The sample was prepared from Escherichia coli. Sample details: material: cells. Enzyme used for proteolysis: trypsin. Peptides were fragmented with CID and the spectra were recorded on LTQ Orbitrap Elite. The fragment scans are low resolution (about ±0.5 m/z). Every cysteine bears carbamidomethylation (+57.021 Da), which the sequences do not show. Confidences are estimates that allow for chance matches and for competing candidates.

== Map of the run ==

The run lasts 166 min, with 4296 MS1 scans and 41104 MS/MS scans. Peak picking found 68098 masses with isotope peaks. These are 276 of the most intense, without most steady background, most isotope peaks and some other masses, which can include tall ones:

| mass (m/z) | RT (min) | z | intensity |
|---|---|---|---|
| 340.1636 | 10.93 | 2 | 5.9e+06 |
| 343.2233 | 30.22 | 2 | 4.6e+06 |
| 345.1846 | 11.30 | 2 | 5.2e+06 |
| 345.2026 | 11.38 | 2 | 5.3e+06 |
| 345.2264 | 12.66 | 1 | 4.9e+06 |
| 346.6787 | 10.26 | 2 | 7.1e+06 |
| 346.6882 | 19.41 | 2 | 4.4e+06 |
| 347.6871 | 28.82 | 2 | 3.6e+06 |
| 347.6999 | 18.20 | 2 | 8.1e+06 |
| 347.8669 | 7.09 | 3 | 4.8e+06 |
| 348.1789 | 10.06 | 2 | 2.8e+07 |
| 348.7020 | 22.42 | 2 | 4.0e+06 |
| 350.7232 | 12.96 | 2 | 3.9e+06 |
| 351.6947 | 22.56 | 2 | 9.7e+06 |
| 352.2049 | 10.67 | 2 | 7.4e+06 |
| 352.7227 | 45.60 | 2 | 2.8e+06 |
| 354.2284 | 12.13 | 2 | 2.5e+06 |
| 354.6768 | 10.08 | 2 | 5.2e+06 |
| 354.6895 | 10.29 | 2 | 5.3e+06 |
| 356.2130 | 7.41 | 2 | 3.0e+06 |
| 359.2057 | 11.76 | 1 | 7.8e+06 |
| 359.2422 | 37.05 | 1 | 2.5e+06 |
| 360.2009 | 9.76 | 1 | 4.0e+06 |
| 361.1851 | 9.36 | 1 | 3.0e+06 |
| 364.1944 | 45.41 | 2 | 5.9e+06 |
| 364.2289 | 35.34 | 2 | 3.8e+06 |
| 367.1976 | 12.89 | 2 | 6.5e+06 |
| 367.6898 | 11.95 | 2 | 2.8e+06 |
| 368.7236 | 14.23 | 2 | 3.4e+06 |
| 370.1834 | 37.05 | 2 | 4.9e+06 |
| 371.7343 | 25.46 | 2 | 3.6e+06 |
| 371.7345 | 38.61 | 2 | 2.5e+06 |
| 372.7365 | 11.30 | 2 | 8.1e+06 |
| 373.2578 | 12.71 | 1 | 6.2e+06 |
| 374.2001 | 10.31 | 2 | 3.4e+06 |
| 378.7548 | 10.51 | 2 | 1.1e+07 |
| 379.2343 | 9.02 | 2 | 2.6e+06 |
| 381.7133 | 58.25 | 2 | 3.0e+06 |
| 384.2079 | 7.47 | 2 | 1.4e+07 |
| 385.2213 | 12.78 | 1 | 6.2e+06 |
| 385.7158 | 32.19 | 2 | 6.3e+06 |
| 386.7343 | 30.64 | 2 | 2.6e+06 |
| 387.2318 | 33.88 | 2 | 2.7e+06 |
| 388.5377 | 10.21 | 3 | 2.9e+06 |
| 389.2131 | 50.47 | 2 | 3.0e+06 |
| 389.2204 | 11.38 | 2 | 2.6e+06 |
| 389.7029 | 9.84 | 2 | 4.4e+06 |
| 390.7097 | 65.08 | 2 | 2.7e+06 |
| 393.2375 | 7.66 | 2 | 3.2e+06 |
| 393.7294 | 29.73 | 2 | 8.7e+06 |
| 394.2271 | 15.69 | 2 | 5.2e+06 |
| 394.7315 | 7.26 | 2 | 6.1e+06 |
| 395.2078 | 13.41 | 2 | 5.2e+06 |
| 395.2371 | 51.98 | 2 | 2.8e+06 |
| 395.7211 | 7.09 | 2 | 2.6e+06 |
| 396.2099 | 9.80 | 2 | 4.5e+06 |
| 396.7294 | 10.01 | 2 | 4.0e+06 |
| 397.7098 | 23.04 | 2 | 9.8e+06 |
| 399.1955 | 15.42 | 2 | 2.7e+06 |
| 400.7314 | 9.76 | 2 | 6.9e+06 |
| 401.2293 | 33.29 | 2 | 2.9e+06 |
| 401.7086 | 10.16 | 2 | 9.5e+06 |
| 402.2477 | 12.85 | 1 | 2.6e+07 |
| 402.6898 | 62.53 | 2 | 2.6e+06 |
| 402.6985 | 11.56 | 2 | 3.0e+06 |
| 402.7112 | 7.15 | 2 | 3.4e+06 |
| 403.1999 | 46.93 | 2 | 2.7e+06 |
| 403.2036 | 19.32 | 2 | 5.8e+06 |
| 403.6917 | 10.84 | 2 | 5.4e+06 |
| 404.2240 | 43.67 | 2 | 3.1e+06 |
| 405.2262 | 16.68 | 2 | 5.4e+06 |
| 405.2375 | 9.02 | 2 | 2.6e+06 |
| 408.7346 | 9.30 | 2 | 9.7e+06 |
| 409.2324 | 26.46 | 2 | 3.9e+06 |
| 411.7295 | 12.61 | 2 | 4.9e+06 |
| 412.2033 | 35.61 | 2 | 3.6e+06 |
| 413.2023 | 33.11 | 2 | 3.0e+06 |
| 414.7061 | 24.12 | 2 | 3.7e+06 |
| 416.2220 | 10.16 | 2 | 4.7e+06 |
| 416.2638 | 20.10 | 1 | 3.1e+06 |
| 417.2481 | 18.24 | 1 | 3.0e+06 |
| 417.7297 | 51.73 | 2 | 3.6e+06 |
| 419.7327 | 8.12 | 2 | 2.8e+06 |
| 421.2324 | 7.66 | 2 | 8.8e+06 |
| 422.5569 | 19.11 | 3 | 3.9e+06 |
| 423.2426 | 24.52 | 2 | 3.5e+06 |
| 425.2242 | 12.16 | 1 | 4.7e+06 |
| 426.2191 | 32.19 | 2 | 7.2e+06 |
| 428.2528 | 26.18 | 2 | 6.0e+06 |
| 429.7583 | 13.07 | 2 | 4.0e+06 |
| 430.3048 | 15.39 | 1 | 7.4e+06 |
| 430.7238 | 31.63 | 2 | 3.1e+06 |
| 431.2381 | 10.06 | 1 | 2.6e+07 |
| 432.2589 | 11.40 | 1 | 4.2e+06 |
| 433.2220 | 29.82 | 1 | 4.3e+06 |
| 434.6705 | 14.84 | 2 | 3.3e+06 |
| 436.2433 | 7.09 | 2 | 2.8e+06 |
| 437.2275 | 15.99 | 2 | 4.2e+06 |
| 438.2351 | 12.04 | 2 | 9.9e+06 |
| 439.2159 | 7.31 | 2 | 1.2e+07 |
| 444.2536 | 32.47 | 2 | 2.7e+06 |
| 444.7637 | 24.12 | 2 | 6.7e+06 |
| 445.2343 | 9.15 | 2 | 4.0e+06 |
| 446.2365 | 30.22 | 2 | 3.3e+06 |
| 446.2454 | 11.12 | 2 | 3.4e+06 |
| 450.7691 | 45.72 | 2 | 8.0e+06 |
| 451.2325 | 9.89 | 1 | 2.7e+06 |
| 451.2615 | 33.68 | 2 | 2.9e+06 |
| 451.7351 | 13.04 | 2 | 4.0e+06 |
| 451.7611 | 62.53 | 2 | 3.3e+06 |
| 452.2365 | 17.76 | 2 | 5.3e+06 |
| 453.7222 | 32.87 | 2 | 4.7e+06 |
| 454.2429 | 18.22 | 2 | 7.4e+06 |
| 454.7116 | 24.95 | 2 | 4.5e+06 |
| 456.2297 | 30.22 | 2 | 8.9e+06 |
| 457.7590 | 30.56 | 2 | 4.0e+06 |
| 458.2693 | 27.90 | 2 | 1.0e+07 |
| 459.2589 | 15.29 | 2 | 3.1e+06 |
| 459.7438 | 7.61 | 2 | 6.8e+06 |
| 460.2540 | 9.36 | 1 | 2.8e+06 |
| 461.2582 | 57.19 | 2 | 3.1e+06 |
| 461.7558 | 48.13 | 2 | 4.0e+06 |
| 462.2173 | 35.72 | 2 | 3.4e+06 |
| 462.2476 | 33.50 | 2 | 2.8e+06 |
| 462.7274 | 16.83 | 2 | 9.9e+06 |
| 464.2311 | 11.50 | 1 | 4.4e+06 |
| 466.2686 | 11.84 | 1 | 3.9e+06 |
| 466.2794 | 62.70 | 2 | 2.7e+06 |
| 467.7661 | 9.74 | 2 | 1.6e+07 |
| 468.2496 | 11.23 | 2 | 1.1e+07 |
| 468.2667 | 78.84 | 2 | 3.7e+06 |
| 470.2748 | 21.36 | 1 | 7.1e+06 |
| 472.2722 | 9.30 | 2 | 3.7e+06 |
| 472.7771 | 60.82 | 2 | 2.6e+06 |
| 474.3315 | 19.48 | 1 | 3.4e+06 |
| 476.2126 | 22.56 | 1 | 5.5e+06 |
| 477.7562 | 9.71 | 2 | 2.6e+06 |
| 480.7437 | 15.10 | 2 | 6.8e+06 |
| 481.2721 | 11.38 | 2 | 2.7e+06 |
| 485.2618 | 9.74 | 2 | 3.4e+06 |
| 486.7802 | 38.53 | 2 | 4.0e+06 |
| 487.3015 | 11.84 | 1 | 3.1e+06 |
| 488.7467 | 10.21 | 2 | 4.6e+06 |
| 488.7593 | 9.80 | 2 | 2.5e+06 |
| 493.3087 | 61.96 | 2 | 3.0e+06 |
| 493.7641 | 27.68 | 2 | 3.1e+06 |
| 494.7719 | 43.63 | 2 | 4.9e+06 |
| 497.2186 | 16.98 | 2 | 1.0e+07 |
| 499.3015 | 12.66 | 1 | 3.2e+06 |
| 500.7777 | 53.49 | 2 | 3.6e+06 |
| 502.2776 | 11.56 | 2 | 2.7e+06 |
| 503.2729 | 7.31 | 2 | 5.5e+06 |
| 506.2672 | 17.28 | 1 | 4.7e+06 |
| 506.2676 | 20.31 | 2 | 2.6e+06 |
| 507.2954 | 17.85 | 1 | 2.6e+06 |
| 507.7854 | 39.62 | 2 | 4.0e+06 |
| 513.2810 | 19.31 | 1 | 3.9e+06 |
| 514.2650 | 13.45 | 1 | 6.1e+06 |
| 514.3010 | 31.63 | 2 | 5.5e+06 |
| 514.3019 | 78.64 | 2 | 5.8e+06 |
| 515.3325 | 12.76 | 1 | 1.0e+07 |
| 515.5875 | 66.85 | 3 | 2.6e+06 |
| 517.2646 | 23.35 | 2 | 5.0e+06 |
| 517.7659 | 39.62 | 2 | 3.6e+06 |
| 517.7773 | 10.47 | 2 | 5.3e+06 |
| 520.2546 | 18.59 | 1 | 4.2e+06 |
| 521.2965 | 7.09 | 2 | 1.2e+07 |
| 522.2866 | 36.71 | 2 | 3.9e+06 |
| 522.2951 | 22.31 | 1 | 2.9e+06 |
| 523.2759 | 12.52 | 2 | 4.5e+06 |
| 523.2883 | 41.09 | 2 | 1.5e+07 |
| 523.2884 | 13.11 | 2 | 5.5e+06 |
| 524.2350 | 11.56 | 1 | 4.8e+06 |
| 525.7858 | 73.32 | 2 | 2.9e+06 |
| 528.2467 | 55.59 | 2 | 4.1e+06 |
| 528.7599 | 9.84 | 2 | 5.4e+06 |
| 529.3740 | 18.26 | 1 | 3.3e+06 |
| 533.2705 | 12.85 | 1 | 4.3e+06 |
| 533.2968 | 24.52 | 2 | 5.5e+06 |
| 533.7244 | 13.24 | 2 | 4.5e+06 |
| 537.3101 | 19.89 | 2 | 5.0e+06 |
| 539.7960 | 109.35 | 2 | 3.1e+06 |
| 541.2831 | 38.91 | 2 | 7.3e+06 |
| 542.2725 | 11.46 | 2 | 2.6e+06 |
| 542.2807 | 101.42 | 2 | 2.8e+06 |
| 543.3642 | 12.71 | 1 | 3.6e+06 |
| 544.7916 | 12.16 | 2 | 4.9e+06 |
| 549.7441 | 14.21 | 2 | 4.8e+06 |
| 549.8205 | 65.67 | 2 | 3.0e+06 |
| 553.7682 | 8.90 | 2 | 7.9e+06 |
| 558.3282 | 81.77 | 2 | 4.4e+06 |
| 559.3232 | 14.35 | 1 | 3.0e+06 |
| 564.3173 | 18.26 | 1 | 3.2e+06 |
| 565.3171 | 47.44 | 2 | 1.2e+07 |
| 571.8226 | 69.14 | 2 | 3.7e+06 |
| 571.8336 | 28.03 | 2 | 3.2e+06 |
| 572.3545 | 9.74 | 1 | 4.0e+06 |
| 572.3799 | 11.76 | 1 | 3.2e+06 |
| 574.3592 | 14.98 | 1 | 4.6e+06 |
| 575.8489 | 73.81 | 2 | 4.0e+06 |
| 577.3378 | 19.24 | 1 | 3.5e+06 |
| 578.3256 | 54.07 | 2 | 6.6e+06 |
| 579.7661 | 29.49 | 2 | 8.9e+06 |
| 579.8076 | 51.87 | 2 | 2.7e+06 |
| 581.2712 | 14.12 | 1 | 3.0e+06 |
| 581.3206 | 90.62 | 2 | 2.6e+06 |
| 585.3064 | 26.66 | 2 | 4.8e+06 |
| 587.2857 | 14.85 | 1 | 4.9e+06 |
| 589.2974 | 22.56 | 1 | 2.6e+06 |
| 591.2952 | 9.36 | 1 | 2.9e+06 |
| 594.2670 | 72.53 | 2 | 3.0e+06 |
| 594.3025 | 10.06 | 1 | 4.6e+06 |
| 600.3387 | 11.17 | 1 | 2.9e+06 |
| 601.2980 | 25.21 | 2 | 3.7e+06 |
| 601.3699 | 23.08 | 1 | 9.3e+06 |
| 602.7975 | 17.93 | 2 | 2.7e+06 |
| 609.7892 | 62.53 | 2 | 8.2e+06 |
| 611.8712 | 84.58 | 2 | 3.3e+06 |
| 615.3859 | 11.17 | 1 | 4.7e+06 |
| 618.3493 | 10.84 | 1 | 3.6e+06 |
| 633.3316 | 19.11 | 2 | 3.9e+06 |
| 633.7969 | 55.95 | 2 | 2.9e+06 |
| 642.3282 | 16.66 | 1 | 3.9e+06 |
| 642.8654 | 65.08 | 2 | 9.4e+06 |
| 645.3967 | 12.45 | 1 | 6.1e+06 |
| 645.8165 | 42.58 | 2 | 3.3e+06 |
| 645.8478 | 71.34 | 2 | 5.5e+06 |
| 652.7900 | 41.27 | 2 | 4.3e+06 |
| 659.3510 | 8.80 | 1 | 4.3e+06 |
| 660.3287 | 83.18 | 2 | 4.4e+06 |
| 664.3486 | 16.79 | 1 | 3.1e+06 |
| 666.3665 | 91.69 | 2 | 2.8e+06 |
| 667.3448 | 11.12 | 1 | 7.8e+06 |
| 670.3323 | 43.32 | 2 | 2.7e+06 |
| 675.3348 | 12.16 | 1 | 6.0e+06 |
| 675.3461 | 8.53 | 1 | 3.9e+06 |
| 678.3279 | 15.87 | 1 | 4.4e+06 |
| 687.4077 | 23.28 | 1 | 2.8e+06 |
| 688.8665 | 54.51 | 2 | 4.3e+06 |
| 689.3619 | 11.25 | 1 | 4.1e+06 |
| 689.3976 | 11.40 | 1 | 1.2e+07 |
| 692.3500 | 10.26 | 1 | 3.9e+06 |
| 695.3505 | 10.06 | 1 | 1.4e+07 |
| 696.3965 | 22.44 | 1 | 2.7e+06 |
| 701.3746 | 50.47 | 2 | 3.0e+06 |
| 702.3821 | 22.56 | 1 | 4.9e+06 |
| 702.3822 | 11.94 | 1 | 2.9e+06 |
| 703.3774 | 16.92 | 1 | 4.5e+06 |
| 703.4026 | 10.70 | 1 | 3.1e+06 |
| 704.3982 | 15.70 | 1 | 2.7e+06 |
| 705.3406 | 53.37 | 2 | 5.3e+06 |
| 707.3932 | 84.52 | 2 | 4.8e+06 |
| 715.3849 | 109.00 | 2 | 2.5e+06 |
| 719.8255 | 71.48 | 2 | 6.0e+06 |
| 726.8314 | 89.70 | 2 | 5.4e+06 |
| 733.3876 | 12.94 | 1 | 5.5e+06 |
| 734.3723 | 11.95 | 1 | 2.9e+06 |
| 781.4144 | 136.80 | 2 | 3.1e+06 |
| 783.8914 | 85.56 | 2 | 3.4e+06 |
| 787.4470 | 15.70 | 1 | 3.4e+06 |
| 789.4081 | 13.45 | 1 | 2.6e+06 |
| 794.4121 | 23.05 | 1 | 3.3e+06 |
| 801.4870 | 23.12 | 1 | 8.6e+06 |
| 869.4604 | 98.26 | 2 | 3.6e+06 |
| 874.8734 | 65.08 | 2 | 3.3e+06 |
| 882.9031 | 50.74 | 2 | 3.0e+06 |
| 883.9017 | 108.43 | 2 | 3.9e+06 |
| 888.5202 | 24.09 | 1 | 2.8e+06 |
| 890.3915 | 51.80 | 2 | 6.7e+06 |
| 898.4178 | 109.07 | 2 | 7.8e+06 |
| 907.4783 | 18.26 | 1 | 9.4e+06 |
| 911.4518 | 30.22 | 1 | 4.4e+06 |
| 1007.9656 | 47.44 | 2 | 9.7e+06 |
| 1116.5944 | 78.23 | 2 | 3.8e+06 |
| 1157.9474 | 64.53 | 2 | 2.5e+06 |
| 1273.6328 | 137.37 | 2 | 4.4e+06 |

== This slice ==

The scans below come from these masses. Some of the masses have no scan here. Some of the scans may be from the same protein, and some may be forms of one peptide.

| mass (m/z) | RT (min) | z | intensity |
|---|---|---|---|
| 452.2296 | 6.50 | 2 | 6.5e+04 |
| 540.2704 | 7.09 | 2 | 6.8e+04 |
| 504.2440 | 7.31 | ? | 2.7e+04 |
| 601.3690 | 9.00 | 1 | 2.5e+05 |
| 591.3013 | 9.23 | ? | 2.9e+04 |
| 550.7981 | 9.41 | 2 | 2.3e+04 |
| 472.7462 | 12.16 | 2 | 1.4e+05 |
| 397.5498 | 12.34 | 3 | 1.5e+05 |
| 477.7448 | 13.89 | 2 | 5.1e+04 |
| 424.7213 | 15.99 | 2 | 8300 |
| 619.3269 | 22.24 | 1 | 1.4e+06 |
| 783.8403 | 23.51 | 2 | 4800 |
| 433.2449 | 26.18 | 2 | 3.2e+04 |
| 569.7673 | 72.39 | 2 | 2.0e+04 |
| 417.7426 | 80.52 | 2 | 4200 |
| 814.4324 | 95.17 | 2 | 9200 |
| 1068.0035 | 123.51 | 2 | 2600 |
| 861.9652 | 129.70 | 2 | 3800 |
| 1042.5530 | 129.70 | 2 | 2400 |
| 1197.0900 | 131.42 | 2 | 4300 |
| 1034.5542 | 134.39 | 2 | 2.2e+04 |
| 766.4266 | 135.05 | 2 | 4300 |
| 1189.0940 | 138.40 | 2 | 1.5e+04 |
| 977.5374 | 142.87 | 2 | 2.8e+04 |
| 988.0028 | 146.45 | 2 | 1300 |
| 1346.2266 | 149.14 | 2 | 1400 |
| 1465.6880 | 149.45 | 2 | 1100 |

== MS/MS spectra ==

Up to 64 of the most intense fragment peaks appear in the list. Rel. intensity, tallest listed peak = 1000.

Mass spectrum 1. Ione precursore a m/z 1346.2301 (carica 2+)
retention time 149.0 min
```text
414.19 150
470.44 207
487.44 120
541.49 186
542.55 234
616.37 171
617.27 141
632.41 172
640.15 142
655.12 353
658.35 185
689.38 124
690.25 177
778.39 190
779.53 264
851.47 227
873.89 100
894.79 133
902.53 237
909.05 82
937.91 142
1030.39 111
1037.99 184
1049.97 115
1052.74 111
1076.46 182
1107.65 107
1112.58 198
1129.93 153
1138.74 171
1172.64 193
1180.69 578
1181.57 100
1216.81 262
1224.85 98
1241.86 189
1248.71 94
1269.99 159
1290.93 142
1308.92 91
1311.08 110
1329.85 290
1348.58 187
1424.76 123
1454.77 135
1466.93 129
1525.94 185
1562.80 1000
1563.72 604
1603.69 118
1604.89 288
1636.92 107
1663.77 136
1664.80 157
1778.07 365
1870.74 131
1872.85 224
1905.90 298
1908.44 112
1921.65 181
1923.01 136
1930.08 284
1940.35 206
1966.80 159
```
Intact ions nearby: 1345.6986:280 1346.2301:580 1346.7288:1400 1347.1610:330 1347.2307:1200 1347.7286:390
Annotation: y(5) (487.44), y(8) +YGA (778.39), y(11) +TMQ (1138.74), y(15) (1562.80), y(16) +T (1663.77), y(17) +N (1778.07), y(18) +Q (1905.90), y(22)++ (1180.69), b(5) (542.55), b(13) (1424.76), y(13)-H2O (1348.58), b(10)-NH3 (1112.58), b(15)-H2O (1636.92), y(15) isotope (1563.72), y(16) isotope (1664.80)
Best match: FIAPLPFQNTPVVETMQYGALLGGK
Chance of being right: 0.90
Protein: Farnesyl diphosphate synthase (ispA, P22939)

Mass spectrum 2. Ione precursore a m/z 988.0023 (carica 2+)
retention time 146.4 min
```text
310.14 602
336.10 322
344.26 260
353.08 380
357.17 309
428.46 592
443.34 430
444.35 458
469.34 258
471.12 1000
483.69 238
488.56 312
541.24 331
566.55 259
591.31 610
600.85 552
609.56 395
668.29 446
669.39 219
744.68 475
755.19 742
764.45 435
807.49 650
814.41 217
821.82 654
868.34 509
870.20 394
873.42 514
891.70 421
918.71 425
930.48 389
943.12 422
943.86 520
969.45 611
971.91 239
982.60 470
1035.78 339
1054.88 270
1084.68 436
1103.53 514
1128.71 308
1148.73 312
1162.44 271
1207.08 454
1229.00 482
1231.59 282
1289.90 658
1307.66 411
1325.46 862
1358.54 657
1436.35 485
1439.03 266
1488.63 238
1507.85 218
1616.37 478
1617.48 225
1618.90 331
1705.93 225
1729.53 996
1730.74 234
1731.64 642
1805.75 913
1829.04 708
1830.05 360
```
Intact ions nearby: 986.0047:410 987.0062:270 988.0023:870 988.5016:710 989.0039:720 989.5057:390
Annotation: y(7) (969.45), y(8) +D (1084.68), y(9) +F (1231.59), b(10) (1162.44), b(11) +Y (1325.46), b(12) +Y (1488.63), b(14) +QI (1729.53), a(3) (310.14), b(4) or y(4)-H2O (469.34)
Best match: [-17.0265]-QLLMMSGFDRYYQIVK
Chance of being right: 0.99
Protein: Aspartate--tRNA ligase (aspS, P21889)

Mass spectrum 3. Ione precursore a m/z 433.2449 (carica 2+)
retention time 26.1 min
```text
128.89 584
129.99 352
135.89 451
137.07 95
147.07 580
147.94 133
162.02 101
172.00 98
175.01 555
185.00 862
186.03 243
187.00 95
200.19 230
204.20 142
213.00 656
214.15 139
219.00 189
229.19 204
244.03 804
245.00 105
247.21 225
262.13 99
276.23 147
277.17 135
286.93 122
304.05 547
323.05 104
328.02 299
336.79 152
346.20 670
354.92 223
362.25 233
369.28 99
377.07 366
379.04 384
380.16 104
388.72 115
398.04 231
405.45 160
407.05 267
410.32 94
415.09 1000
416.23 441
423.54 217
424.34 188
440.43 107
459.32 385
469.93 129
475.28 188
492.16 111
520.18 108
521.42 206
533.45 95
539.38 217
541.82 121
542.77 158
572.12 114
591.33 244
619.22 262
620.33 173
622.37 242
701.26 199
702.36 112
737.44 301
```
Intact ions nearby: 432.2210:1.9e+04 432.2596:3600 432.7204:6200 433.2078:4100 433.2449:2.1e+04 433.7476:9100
Annotation: y(1) +K (147.07), y(3) +AK (346.20), y(4) +I (459.32), y(5) +Y (622.37), y(6) +D (737.44), y(6)++ (369.28), b(2) +AG (128.89), b(3) +D (244.03), b(4) +Y (407.05), b(5) +I (520.18), b(6) +A (591.33), Imm-Y (135.89)
Best match: AGDYIAKK
Chance of being right: 0.99
Protein: Ribose import binding protein RbsB (rbsB, P02925)

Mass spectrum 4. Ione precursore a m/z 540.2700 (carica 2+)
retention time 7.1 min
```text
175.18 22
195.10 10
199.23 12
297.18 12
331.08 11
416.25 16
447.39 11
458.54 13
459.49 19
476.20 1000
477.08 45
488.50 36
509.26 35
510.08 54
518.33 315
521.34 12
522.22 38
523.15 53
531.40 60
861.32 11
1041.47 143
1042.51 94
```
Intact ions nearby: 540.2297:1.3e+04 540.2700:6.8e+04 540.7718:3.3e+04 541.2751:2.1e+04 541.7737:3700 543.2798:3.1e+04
Annotation: none
Best match: no reliable match

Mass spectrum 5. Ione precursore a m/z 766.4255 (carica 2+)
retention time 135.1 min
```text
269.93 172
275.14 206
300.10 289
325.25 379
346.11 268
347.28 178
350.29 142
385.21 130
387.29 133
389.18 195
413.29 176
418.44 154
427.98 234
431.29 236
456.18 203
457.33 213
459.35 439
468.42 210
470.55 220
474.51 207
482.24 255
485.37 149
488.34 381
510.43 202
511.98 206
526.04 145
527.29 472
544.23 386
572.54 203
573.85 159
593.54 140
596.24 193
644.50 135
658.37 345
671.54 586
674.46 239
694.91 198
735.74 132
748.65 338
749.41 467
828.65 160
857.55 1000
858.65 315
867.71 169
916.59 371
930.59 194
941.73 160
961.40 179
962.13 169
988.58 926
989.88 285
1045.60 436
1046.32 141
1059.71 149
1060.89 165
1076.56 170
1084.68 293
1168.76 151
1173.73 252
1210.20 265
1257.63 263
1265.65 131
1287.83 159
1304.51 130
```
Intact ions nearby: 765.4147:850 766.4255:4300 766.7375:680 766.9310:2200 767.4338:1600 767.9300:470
Annotation: y(3) +AGK (275.14), y(4) +A (346.11), y(5) +L (459.35), y(6) +I (572.54), y(7) +V (671.54), y(9) +SV (857.55), y(10) +M (988.58), y(11) +A (1059.71), y(12) +N (1173.73), y(13) +N (1287.83), y(13)++ (644.50), b(5) (544.23), b(12) (1257.63), b(4)-NH3 (456.18), b(5)-NH3 (527.29), b(6)-NH3 (658.37), b(11)-H2O (1168.76), y(9) isotope (858.65)
Best match: MLNNAMSVVILAAGK
Chance of being right: 0.99
Protein: Bifunctional protein GlmU (glmU, P0ACC8)

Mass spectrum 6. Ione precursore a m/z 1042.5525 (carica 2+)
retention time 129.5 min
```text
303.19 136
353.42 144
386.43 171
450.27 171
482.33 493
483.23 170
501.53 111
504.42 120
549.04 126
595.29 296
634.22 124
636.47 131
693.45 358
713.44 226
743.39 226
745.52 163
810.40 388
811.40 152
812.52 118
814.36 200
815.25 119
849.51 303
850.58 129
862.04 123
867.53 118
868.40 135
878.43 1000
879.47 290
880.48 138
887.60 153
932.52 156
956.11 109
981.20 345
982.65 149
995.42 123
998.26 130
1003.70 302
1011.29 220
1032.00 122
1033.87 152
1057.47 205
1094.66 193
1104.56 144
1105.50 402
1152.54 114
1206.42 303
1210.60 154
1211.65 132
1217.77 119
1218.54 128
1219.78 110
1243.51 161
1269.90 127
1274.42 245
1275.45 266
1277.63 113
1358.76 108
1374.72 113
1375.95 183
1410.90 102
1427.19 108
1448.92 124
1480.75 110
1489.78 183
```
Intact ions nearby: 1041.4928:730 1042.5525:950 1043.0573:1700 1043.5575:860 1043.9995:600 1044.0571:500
Annotation: y(2) +KR (303.19), y(3) +M[+15.9949] (450.27), y(5) +AD (636.47), y(6) +G (693.45), y(8) +AN (878.43), y(10) +LI (1104.56), y(11) +I (1217.77), y(13) +TG (1375.95), y(14) +N (1489.78), y(14)++ (745.52), b(3) +[-17.0265]-QIQ (353.42), b(4) +E (482.33), b(5) +I (595.29), b(7) +NT (810.40), b(8) +G (867.53), b(11) +ILI (1206.42), b(12) +A (1277.63), b(14) +NG (1448.92), y(13)-NH3 (1358.76), b(8)-H2O (849.51), b(13)-NH3 (1374.72), precursor-H2O++ (1033.87), b(4) isotope (483.23), b(7) isotope (811.40), b(8)-H2O isotope (850.58), y(8) isotope (879.47)
Best match: [-17.0265]-QIQEINTGILIANGADM[+15.9949]KR
Chance of being right: 0.99
Protein: Bifunctional protein GlmU (glmU, P0ACC8)

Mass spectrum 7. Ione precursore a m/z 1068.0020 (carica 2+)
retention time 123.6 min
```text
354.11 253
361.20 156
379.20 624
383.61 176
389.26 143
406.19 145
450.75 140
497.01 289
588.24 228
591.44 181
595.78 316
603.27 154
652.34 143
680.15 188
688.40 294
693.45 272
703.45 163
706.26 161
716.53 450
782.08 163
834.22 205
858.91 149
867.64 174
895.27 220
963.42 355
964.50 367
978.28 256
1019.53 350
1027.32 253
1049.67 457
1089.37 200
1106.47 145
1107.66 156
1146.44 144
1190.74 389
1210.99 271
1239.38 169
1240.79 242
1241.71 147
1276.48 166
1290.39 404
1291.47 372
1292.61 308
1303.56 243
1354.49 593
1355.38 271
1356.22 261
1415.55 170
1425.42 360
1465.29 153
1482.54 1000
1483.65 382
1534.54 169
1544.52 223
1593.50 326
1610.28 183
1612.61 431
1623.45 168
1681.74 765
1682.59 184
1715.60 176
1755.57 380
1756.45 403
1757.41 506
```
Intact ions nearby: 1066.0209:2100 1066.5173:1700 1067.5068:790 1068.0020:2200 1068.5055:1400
Annotation: none
Best match: no peptide assigned

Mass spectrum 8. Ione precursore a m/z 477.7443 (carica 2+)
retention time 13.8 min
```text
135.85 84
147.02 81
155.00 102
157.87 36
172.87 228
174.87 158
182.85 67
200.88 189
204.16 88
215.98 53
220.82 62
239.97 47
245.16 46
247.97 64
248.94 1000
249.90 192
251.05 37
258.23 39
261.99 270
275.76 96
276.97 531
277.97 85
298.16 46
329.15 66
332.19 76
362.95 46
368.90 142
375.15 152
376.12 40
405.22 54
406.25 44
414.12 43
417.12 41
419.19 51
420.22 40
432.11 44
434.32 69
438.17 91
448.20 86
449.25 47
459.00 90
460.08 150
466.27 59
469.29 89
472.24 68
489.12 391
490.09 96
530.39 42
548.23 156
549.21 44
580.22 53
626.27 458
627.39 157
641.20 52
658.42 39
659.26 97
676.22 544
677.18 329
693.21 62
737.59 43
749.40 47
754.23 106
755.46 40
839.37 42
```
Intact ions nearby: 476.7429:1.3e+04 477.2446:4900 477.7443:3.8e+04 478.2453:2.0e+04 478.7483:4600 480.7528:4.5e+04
Annotation: y(1) +R (174.87), y(2) +S (261.99), y(3) +I (375.15), y(4) +N (489.12), y(5) +H (626.27), y(6) +Q (754.23), b(2) +AE (200.88), b(3) +Q (329.15), b(5) +HN (580.22), b(6) +I (693.21), y(1)-NH3 (157.87), b(2)-H2O (182.85), b(6)-NH3 (676.22), a(2) (172.87), y(3) isotope (376.12), y(4) isotope (490.09), y(5) isotope (627.39)
Best match: AEQHNISR
Chance of being right: 0.99
Protein: ECA polysaccharide chain length modulation protein (wzzE, P0AG01)

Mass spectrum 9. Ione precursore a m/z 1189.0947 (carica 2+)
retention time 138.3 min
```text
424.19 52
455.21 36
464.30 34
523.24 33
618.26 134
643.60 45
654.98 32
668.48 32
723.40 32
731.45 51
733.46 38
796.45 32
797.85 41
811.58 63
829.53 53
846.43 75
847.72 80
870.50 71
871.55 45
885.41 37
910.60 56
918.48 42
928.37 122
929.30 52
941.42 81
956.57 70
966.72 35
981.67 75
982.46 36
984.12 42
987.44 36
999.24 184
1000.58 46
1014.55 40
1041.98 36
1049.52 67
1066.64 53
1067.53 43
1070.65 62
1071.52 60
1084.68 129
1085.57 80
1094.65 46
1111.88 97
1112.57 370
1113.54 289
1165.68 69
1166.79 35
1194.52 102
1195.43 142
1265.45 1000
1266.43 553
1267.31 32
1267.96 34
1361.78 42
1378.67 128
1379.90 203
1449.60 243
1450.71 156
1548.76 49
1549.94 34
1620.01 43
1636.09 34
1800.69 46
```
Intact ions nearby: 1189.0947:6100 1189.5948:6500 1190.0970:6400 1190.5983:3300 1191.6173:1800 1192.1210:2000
Annotation: y(4) (464.30), y(10) (1194.52), y(11) +A (1265.45), y(12) +I (1378.67), y(13) +A (1449.60), y(14) +V (1548.76), b(10) (928.37), b(11) +A (999.24), b(12) +I (1112.57), b(18) (1800.69), y(6)-NH3 (723.40), b(6)-H2O (523.24), b(12)-H2O (1094.65), b(13)-H2O (1165.68), b(10) isotope (929.30), b(12) isotope (1113.54), b(13)-H2O isotope (1166.79), y(11) isotope (1266.43), y(13) isotope (1450.71), y(14) isotope (1549.94)
Best match: ELAGVAGCAVAIAPPEMYIDMAK
Chance of being right: 0.99
Protein: Triosephosphate isomerase (tpiA, P0A860)

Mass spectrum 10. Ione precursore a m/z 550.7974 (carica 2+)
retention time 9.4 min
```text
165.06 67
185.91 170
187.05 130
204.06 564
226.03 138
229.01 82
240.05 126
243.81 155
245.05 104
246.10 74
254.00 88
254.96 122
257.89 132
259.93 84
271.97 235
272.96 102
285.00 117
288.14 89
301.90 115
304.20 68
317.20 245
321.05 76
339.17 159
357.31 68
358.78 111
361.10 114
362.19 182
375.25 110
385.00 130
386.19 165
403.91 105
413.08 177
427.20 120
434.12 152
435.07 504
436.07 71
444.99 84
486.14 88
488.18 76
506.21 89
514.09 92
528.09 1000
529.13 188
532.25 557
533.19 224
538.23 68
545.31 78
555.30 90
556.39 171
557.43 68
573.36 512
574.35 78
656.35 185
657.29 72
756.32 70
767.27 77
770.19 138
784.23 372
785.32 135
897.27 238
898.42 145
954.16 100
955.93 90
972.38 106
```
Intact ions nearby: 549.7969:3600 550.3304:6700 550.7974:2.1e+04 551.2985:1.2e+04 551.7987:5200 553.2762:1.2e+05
Annotation: y(2) +GK (204.06), y(3) +L (317.20), y(4) +Q (444.99), y(5) +Q (573.36), b(2) +RQ (285.00), b(4) +GA (413.08), b(5) +D (528.09), b(6) +Q (656.35), b(7) +Q (784.23), b(8) +L (897.27), y(4)-H2O (427.20), b(7)-NH3 (767.27), a(7) (756.32), b(5) isotope (529.13), y(5) isotope (574.35), b(6) isotope (657.29), b(7) isotope (785.32), b(8) isotope (898.42)
Best match: RQGADQQLGK
Chance of being right: 0.99
Protein: Farnesyl diphosphate synthase (ispA, P22939)

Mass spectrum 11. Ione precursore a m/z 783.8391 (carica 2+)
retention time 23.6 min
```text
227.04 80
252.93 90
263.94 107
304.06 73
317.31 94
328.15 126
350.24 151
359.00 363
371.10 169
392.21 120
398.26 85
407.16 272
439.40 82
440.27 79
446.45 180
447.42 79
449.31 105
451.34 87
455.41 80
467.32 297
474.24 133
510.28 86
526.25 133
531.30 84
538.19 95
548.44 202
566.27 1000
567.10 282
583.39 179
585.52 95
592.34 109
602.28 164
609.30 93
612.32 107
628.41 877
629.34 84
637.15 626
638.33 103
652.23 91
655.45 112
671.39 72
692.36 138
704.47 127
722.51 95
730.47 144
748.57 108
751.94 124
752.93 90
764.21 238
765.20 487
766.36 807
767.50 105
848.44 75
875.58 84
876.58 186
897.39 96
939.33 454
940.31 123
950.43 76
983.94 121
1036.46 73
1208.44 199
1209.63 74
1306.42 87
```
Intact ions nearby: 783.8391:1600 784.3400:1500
Annotation: y(5) (652.23), y(8) +SAE (939.33), y(11) +PGD (1208.44), b(3) +SRD (359.00), b(6) +PGD (628.41), y(6)-NH3 (764.21), y(9)-H2O (1036.46), y(12)-NH3 (1306.42), b(2)-NH3 (227.04), b(9)-H2O (897.39), b(6) isotope (629.34), y(8) isotope (940.31), y(11) isotope (1209.63)
Best match: SRDPGDSAEM[+15.9949]MQAR
Chance of being right: 0.55
Runners-up: SRDPGDSAEMM[+15.9949]QAR 0.30
The site of the modification is ambiguous.
Protein: 23S rRNA (guanine(745)-N(1))-methyltransferase (rlmA, P36999)

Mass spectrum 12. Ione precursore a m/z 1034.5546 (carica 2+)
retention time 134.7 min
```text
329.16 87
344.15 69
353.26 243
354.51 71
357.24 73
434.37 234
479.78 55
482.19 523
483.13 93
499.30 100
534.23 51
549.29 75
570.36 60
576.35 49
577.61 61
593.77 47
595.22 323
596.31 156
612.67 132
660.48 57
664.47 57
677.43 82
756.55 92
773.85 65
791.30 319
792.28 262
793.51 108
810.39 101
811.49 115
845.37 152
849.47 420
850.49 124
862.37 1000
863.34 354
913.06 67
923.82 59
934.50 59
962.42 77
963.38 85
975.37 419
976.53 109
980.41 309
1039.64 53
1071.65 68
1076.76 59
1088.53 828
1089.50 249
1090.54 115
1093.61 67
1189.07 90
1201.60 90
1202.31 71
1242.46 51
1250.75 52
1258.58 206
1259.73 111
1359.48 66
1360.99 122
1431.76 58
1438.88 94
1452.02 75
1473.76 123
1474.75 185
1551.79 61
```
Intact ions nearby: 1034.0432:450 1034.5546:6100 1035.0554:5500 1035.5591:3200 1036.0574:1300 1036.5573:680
Against scan 6, the neutral mass is about 16.00 Da lighter. Recurring here: scan 6's b(3), b(4), b(5) and b(7). Moved by the same mass: scan 6's y(6) to 677.43, y(8) to 862.37, y(10) to 1088.53, y(11) to 1201.60, y(14) to 1473.76.
Annotation: y(4) (549.29), y(6) +GA (677.43), y(7) +N (791.30), y(8) +A (862.37), y(9) +I (975.37), y(10) +L (1088.53), y(11) +I (1201.60), y(12) +G (1258.58), y(14) +NT (1473.76), b(3) +[-17.0265]-QIQ (353.26), b(4) +E (482.19), b(5) +I (595.22), b(7) +NT (810.39), b(9) +GI (980.41), b(10) +L (1093.61), y(8)-NH3 (845.37), y(10)-NH3 (1071.65), b(9)-H2O (962.42), b(9)-NH3 (963.38), b(14)-NH3 (1431.76), b(8)-H2O or y(16)-H2O++ (849.47), b(4) isotope (483.13), b(5) isotope (596.31), y(8) isotope (863.34), y(9) isotope (976.53), y(10) isotope (1089.50), y(12) isotope (1259.73)
Best match: [-17.0265]-QIQEINTGILIANGADMKR
Chance of being right: 0.99
Protein: Bifunctional protein GlmU (glmU, P0ACC8)

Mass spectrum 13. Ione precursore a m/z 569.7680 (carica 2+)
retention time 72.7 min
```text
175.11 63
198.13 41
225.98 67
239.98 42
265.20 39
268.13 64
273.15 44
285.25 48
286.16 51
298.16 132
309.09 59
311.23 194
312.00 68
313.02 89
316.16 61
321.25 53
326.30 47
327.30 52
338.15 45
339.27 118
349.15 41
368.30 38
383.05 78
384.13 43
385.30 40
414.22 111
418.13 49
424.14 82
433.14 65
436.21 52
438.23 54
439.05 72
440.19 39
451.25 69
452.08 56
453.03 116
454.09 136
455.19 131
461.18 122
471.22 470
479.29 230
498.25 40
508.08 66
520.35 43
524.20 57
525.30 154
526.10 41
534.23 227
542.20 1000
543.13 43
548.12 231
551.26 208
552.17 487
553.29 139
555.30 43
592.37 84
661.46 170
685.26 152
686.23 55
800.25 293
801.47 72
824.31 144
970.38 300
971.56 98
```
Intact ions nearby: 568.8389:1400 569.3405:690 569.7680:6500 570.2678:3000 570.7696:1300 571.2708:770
Annotation: y(1) +R (175.11), y(2) +Y (338.15), y(3) +T (439.05), y(5) +DM (685.26), y(6) +D (800.25), y(8) +GL (970.38), y(9)++ +P (534.23), b(3) +APG (225.98), b(4) +L (339.27), b(5) +D (454.09), y(4)-H2O (552.17), y(9)-H2O++ (525.30), b(5)-H2O (436.21), b(6)-H2O (551.26), a(3) (198.13), a(4) (311.23), y(4)-H2O isotope (553.29), y(5) isotope (686.23), y(8) isotope (971.56)
Best match: APGLDDMTYR
Chance of being right: 0.99
Protein: Undecaprenyl-diphosphatase (uppP, P60933)

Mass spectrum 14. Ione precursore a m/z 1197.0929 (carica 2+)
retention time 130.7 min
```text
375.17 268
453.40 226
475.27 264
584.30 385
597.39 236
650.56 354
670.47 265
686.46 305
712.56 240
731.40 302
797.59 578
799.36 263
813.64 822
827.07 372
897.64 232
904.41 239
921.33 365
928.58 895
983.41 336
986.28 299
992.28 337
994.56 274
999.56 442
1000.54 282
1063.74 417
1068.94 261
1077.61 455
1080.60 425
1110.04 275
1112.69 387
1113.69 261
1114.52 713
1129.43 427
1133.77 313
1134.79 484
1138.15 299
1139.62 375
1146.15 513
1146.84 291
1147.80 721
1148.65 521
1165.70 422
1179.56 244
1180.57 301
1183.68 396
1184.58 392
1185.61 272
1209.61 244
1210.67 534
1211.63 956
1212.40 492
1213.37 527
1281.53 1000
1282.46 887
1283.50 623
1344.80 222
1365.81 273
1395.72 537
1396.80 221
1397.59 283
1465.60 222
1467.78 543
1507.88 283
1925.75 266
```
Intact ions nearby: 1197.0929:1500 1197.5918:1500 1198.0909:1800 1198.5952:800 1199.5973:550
Annotation: y(10) (1210.67), y(11) +A (1281.53), y(13) +AI (1465.60), b(10) (928.58), b(11) +A (999.56), b(12) +I (1112.69), b(13) +A (1183.68), b(13)-H2O (1165.70), b(11) isotope (1000.54), y(11) isotope (1282.46)
Best match: ELAGVAGCAVAIAPPEM[+15.9949]YIDMAK
Chance of being right: 0.45
Runners-up: ELAGVAGCAVAIAPPEMYIDM[+15.9949]AK 0.15
The site of the modification is ambiguous.
Protein: Triosephosphate isomerase (tpiA, P0A860), if the peptide is right

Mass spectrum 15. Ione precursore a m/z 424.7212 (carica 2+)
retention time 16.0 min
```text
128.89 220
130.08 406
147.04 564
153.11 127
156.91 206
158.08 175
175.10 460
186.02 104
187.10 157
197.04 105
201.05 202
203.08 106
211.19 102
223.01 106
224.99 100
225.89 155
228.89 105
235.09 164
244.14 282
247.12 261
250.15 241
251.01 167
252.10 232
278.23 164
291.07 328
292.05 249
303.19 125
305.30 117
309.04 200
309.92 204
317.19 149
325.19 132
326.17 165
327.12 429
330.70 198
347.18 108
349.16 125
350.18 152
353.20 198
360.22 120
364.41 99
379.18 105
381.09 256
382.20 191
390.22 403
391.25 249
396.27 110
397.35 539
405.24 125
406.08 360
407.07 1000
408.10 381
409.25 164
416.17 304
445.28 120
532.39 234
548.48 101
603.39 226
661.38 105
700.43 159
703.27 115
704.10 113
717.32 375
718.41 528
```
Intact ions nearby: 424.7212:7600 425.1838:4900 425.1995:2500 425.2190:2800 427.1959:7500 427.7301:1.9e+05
Annotation: y(1) +K (147.04), y(3) +SG (291.07), y(5) +QL (532.39), y(7) +GQ (717.32), b(3) +MGQ (317.19), y(2)-H2O (186.02)
Best match: MGQQLSGK
Chance of being right: 0.99
Protein: Uncharacterized HTH-type transcriptional regulator YfeR (yfeR, P0ACR7)

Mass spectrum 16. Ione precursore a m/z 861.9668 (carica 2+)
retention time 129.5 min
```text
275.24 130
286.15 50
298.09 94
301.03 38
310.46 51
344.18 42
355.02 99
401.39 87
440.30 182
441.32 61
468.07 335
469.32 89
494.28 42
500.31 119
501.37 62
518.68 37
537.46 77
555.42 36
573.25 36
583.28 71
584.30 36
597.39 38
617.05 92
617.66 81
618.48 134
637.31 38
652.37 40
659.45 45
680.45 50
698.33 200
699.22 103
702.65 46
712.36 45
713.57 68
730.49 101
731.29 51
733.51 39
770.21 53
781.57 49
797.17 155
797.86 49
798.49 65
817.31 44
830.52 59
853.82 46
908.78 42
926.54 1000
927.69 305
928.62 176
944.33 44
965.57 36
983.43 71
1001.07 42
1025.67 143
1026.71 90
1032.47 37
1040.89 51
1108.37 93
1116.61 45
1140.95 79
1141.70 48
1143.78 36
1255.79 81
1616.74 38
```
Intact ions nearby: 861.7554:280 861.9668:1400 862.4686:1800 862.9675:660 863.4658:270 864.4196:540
Annotation: y(2) +KK (275.24), y(5) +VQD (617.66), y(6) +I (730.49), y(8) +PV (926.54), y(9) +V (1025.67), y(11) +DD (1255.79), b(2) +[-17.0265]-QW (298.09), b(3) +G (355.02), b(4) +I (468.07), b(5) +D (583.28), b(6) +D (698.33), b(7) +V (797.17), y(4)-H2O (500.31), y(6)-H2O (712.36), b(6)-H2O (680.45), a(4) (440.30), a(5) (555.42), a(9) (965.57), b(5) isotope (584.30), b(6) isotope (699.22), y(8) isotope (927.69), y(9) isotope (1026.71)
Best match: [-17.0265]-QWGIDDVPVIVQDKK
Chance of being right: 0.99
Protein: Multicopper oxidase CueO (cueO, P36649)

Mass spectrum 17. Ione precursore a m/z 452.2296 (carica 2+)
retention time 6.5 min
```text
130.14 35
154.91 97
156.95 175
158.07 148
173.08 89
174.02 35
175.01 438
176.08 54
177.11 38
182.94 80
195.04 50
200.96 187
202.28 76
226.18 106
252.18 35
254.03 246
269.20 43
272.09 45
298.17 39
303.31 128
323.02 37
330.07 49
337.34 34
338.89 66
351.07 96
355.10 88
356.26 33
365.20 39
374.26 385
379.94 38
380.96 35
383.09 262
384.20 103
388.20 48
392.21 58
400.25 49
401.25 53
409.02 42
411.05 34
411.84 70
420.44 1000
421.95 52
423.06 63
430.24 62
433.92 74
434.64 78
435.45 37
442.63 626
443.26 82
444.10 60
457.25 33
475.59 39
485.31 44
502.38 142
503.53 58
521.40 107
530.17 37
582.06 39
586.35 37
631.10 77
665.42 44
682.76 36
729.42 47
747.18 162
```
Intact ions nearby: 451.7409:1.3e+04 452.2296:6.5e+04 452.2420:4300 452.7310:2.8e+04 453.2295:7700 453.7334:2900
Annotation: y(1) +R (175.01), y(2) +Q (303.31), y(4) +M[+15.9949]A (521.40), y(6) +PE (747.18), b(2) +RP (254.03), b(3) +E (383.09), b(4) +M[+15.9949] (530.17), y(1)-H2O (156.95), a(2) (226.18), a(3) (355.10), y(3) or y(6)++ (374.26), precursor-H2O++ (443.26)
Best match: RPEM[+15.9949]AQR
Chance of being right: 0.99
Protein: Aspartate--tRNA ligase (aspS, P21889)

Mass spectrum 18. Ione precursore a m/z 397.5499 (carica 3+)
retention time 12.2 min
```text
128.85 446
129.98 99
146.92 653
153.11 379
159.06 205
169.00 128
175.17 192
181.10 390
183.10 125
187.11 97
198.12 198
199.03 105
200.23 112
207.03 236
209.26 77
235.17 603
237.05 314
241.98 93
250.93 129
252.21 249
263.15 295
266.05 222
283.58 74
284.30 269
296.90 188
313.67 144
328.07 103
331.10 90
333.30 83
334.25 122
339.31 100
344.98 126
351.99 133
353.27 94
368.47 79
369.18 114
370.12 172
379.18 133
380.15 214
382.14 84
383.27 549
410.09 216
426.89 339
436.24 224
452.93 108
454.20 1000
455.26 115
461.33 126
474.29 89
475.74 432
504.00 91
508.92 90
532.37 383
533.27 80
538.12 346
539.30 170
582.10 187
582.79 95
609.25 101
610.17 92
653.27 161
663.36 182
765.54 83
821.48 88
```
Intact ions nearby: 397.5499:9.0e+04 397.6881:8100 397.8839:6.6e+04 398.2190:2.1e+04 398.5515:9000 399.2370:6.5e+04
Annotation: y(1) +K (146.92), y(3) +VH (383.27), y(4) +A (454.20), y(5) +Q (582.10), y(6) +A (653.27), y(8)++ +AQ (426.89), y(9)++ +P (475.74), y(11)+++ +AT[-18.0106] (368.47), b(2) +SA (159.06), b(3) +T[-18.0106] (241.98), b(5) +PA (410.09), b(6) +Q (538.12), b(7) +A (609.25), b(8)++ +Q (369.18), y(2)-H2O (266.05), y(4) isotope (455.26)
Best match: SAT[-18.0106]PAQAQAVHK
Chance of being right: 0.80
Runners-up: S[-18.0106]ATPAQAQAVHK 0.10
The site of the modification is ambiguous.
Protein: Triosephosphate isomerase (tpiA, P0A860)

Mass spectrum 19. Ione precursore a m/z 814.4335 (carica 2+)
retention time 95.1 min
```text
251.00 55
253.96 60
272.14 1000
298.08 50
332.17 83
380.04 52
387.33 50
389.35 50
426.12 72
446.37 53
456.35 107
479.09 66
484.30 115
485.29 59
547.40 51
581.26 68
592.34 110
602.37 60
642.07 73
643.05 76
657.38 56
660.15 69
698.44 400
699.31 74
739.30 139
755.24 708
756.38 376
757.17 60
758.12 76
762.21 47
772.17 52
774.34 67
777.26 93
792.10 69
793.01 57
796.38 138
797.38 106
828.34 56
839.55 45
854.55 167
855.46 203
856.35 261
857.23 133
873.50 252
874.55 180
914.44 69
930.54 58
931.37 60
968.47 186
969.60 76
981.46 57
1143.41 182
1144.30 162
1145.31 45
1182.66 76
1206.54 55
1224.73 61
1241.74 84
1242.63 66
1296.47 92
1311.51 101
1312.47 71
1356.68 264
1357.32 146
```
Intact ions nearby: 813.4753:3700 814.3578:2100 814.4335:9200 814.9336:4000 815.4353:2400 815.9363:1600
Annotation: y(2) +PR (272.14), y(3) +D (387.33), y(6) +PTL (698.44), y(7) +G (755.24), y(8) +V (854.55), y(9) +N (968.47), y(11) +TL (1182.66), y(12) +N (1296.47), b(3) +AM[+15.9949]L (332.17), b(4) +N (446.37), b(5) +T (547.40), b(6) +L (660.15), b(7) +N (774.34), b(8) +V (873.50), b(9) +G (930.54), b(12) +PTL (1241.74), b(13) +D (1356.68), b(8)-H2O (855.46), b(8)-NH3 (856.35), b(12)-NH3 (1224.73), y(6) isotope (699.31), y(7) isotope (756.38), b(8)-NH3 isotope (857.23), b(8) isotope (874.55), y(9) isotope (969.60), b(12) isotope (1242.63)
Best match: AM[+15.9949]LNTLNVGPTLDPR
Chance of being right: 0.99
Protein: ECA polysaccharide chain length modulation protein (wzzE, P0AG01)

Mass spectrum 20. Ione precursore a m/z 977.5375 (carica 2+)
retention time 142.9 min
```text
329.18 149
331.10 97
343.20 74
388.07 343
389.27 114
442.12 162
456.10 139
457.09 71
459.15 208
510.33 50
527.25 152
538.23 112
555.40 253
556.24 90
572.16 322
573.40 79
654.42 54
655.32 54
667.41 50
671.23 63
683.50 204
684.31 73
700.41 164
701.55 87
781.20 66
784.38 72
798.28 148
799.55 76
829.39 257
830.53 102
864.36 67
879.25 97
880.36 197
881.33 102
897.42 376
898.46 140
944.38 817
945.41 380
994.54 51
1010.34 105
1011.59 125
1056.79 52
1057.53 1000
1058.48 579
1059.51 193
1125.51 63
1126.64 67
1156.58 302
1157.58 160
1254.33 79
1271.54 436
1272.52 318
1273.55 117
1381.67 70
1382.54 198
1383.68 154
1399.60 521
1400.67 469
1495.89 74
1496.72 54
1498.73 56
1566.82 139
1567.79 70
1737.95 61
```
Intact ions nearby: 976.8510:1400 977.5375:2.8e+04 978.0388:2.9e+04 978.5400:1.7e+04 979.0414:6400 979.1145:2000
Annotation: y(3) +LAK (331.10), y(4) +G (388.07), y(5) +A (459.15), y(6) +L (572.16), y(8) +EQ (829.39), y(9) +D (944.38), y(10) +L (1057.53), y(11) +V (1156.58), y(12) +D (1271.54), y(13) +Q (1399.60), y(14) +V (1498.73), y(16)++ +ND (864.36), b(4) (456.10), b(7) +VQD (798.28), b(8) +V (897.42), b(9) +L (1010.34), b(10) +D (1125.51), b(12) +EQ (1382.54), b(14) +LA (1566.82), y(5)-NH3 (442.12), y(13)-H2O (1381.67), b(5)-NH3 (538.23), b(7)-NH3 (781.20), b(8)-H2O (879.25), b(8)-NH3 (880.36), a(5) (527.25), b(5) or y(6)-NH3 (555.40), y(7) or y(13)++ (700.41), y(4) isotope (389.27), y(8) isotope (830.53), b(8)-NH3 isotope (881.33), b(8) isotope (898.46), y(9) isotope (945.41), y(10) isotope (1058.48), y(11) isotope (1157.58), y(12) isotope (1272.52), b(12) isotope (1383.68), y(13) isotope (1400.67), b(14) isotope (1567.79)
Best match: LINDVQDVLDEQLAGLAK
Chance of being right: 0.99
Protein: PEP-dependent dihydroxyacetone kinase, dihydroxyacetone-binding subunit DhaK (dhaK, P76015)

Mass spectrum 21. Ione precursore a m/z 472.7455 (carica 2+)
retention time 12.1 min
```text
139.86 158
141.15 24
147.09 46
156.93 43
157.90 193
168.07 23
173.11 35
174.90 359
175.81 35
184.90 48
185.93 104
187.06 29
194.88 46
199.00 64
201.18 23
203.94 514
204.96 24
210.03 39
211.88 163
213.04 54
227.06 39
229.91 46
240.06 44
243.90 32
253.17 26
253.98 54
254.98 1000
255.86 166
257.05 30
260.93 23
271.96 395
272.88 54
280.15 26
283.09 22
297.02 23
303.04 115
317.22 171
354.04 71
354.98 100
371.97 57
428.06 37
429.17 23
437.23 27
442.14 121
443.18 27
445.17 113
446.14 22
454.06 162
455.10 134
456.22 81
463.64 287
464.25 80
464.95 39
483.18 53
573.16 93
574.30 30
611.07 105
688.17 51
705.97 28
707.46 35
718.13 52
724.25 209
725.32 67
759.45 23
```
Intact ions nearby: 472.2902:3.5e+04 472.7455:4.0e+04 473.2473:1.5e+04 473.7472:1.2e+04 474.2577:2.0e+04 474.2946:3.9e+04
Compared with scan 10, this peptide measures about 156.10 Da lighter. Recurring here: that scan's y(2), y(3), y(4) and y(5). Moved by the same mass: that scan's b(5) to 371.97 (b(4) here).
Annotation: y(1) +K (147.09), y(2) +G (203.94), y(3) +L (317.22), y(4) +Q (445.17), y(5) +Q (573.16), y(6) +D (688.17), b(2) +QG (185.93), b(4) +AD (371.97), b(3)-NH3 (240.06), b(4)-H2O (354.04), b(4)-NH3 (354.98), b(6)-NH3 (611.07), b(7)-NH3 (724.25), a(2) (157.90), precursor-H2O++ (463.64), y(4) isotope (446.14), y(5) isotope (574.30), b(7)-NH3 isotope (725.32)
Best match: QGADQQLGK
Chance of being right: 0.99
Protein: Farnesyl diphosphate synthase (ispA, P22939)

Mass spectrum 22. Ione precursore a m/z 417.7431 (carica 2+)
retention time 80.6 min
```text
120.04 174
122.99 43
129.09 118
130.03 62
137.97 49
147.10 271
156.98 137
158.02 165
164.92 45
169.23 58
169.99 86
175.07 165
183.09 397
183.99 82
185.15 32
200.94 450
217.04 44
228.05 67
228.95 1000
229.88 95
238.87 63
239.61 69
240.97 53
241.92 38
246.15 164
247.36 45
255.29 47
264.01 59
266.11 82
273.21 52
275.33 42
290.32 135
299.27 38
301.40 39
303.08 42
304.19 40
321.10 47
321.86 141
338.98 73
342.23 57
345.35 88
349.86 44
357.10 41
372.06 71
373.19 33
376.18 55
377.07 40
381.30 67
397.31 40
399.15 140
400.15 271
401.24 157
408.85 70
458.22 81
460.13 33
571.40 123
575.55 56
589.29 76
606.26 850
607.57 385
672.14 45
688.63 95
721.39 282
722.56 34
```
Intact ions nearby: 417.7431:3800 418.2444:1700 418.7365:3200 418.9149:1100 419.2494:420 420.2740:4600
Annotation: y(1) +K (147.10), y(2) +V (246.15), y(3) +V (345.35), y(5) +FN (606.26), y(6) +D (721.39), b(2) +LD (228.95), b(3) +F (376.18), y(1)-H2O (129.09), b(5)-H2O (571.40), a(2) (200.94), Imm-F (120.04), y(6) isotope (722.56)
Best match: LDFNVVK
Chance of being right: 0.99
Protein: Lipopolysaccharide core biosynthesis protein WaaS (waaS, P27126)

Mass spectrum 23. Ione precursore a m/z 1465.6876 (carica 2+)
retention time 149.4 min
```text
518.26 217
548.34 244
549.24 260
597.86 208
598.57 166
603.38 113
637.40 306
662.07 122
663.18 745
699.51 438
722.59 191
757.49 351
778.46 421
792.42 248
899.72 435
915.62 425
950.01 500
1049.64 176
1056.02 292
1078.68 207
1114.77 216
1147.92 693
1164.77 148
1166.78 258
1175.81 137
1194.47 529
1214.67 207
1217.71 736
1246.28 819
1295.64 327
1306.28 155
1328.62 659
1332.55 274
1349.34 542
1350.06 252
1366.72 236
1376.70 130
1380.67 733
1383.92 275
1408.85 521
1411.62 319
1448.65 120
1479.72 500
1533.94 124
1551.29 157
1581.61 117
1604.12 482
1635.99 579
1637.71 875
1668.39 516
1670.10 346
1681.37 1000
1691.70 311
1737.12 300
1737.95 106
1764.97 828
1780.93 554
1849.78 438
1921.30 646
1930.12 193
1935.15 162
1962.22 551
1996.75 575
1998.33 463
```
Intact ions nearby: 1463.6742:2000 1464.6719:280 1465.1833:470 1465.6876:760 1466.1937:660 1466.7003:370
Annotation: y(14) (1635.99), y(15) +E (1764.97), y(24)++ (1408.85), b(9) (1078.68), b(13) (1479.72), b(16) +AWL (1849.78), y(6)-H2O (757.49)
Best match: INEGPYQFESEGKAWLFGTNFNYAF as its M+1 isotope
Chance of being right: 0.65
Runners-up: INEGPYQFESEGKAWLFGTNFN[+0.9840]YAF 0.05
The extra dalton could be deamidation or an isotope peak.
Protein: Long-chain fatty acid transport protein (fadL, P10384), if the peptide is right

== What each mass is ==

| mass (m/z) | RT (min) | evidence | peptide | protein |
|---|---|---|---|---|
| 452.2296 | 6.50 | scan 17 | RPEM[+15.9949]AQR | aspS |
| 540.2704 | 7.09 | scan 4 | no label | - |
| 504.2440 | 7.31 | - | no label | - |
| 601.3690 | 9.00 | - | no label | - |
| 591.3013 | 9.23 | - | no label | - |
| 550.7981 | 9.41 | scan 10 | RQGADQQLGK | ispA |
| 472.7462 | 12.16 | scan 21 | QGADQQLGK | ispA |
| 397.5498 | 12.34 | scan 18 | SAT[-18.0106]PAQAQAVHK (site uncertain) | tpiA |
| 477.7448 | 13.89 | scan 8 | AEQHNISR | wzzE |
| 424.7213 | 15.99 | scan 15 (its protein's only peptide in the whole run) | MGQQLSGK | yfeR (rests on one peptide) |
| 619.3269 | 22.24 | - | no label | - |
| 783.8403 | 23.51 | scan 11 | SRDPGDSAEM[+15.9949]MQAR (site uncertain) | rlmA |
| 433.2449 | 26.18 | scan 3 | AGDYIAKK | rbsB |
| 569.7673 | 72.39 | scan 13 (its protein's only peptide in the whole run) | APGLDDMTYR | uppP (rests on one peptide) |
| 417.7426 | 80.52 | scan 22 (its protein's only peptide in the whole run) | LDFNVVK | waaS (rests on one peptide) |
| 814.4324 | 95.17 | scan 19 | AM[+15.9949]LNTLNVGPTLDPR | wzzE |
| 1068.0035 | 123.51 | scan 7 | no label | - |
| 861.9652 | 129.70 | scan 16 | [-17.0265]-QWGIDDVPVIVQDKK | cueO |
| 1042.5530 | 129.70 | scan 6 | [-17.0265]-QIQEINTGILIANGADM[+15.9949]KR | glmU |
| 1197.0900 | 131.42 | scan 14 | ELAGVAGCAVAIAPPEM[+15.9949]YIDMAK (only a guess) | tpiA, if the peptide is right |
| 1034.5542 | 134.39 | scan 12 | [-17.0265]-QIQEINTGILIANGADMKR | glmU |
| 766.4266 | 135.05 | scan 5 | MLNNAMSVVILAAGK | glmU |
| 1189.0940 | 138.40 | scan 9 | ELAGVAGCAVAIAPPEMYIDMAK | tpiA |
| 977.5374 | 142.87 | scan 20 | LINDVQDVLDEQLAGLAK | dhaK |
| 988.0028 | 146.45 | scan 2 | [-17.0265]-QLLMMSGFDRYYQIVK | aspS |
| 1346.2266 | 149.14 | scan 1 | FIAPLPFQNTPVVETMQYGALLGGK | ispA |
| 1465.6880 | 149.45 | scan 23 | INEGPYQFESEGKAWLFGTNFNYAF as its M+1 isotope (uncertain) | fadL, if the peptide is right |

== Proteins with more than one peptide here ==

- Scans 1, 10 and 21: 3 peptides of Farnesyl diphosphate synthase (ispA, P22939). These scans cover residues 21-45 and 238-247 of its 299 residues.
- Scans 2 and 17: 2 peptides of Aspartate--tRNA ligase (aspS, P21889). These scans cover residues 131-137 and 199-214 of its 590 residues.
- Scans 5, 6 and 12: 2 peptides of Bifunctional protein GlmU (glmU, P0ACC8). These scans cover residues 1-15 and 164-182 of its 456 residues.
- Scans 8 and 19: 2 peptides of ECA polysaccharide chain length modulation protein (wzzE, P0AG01). These scans cover residues 234-241 and 287-301 of its 348 residues.
- Scans 9 and 18: 2 peptides of Triosephosphate isomerase (tpiA, P0A860). These scans cover residues 29-51 and 177-188 of its 255 residues. Scan 14 may belong here too.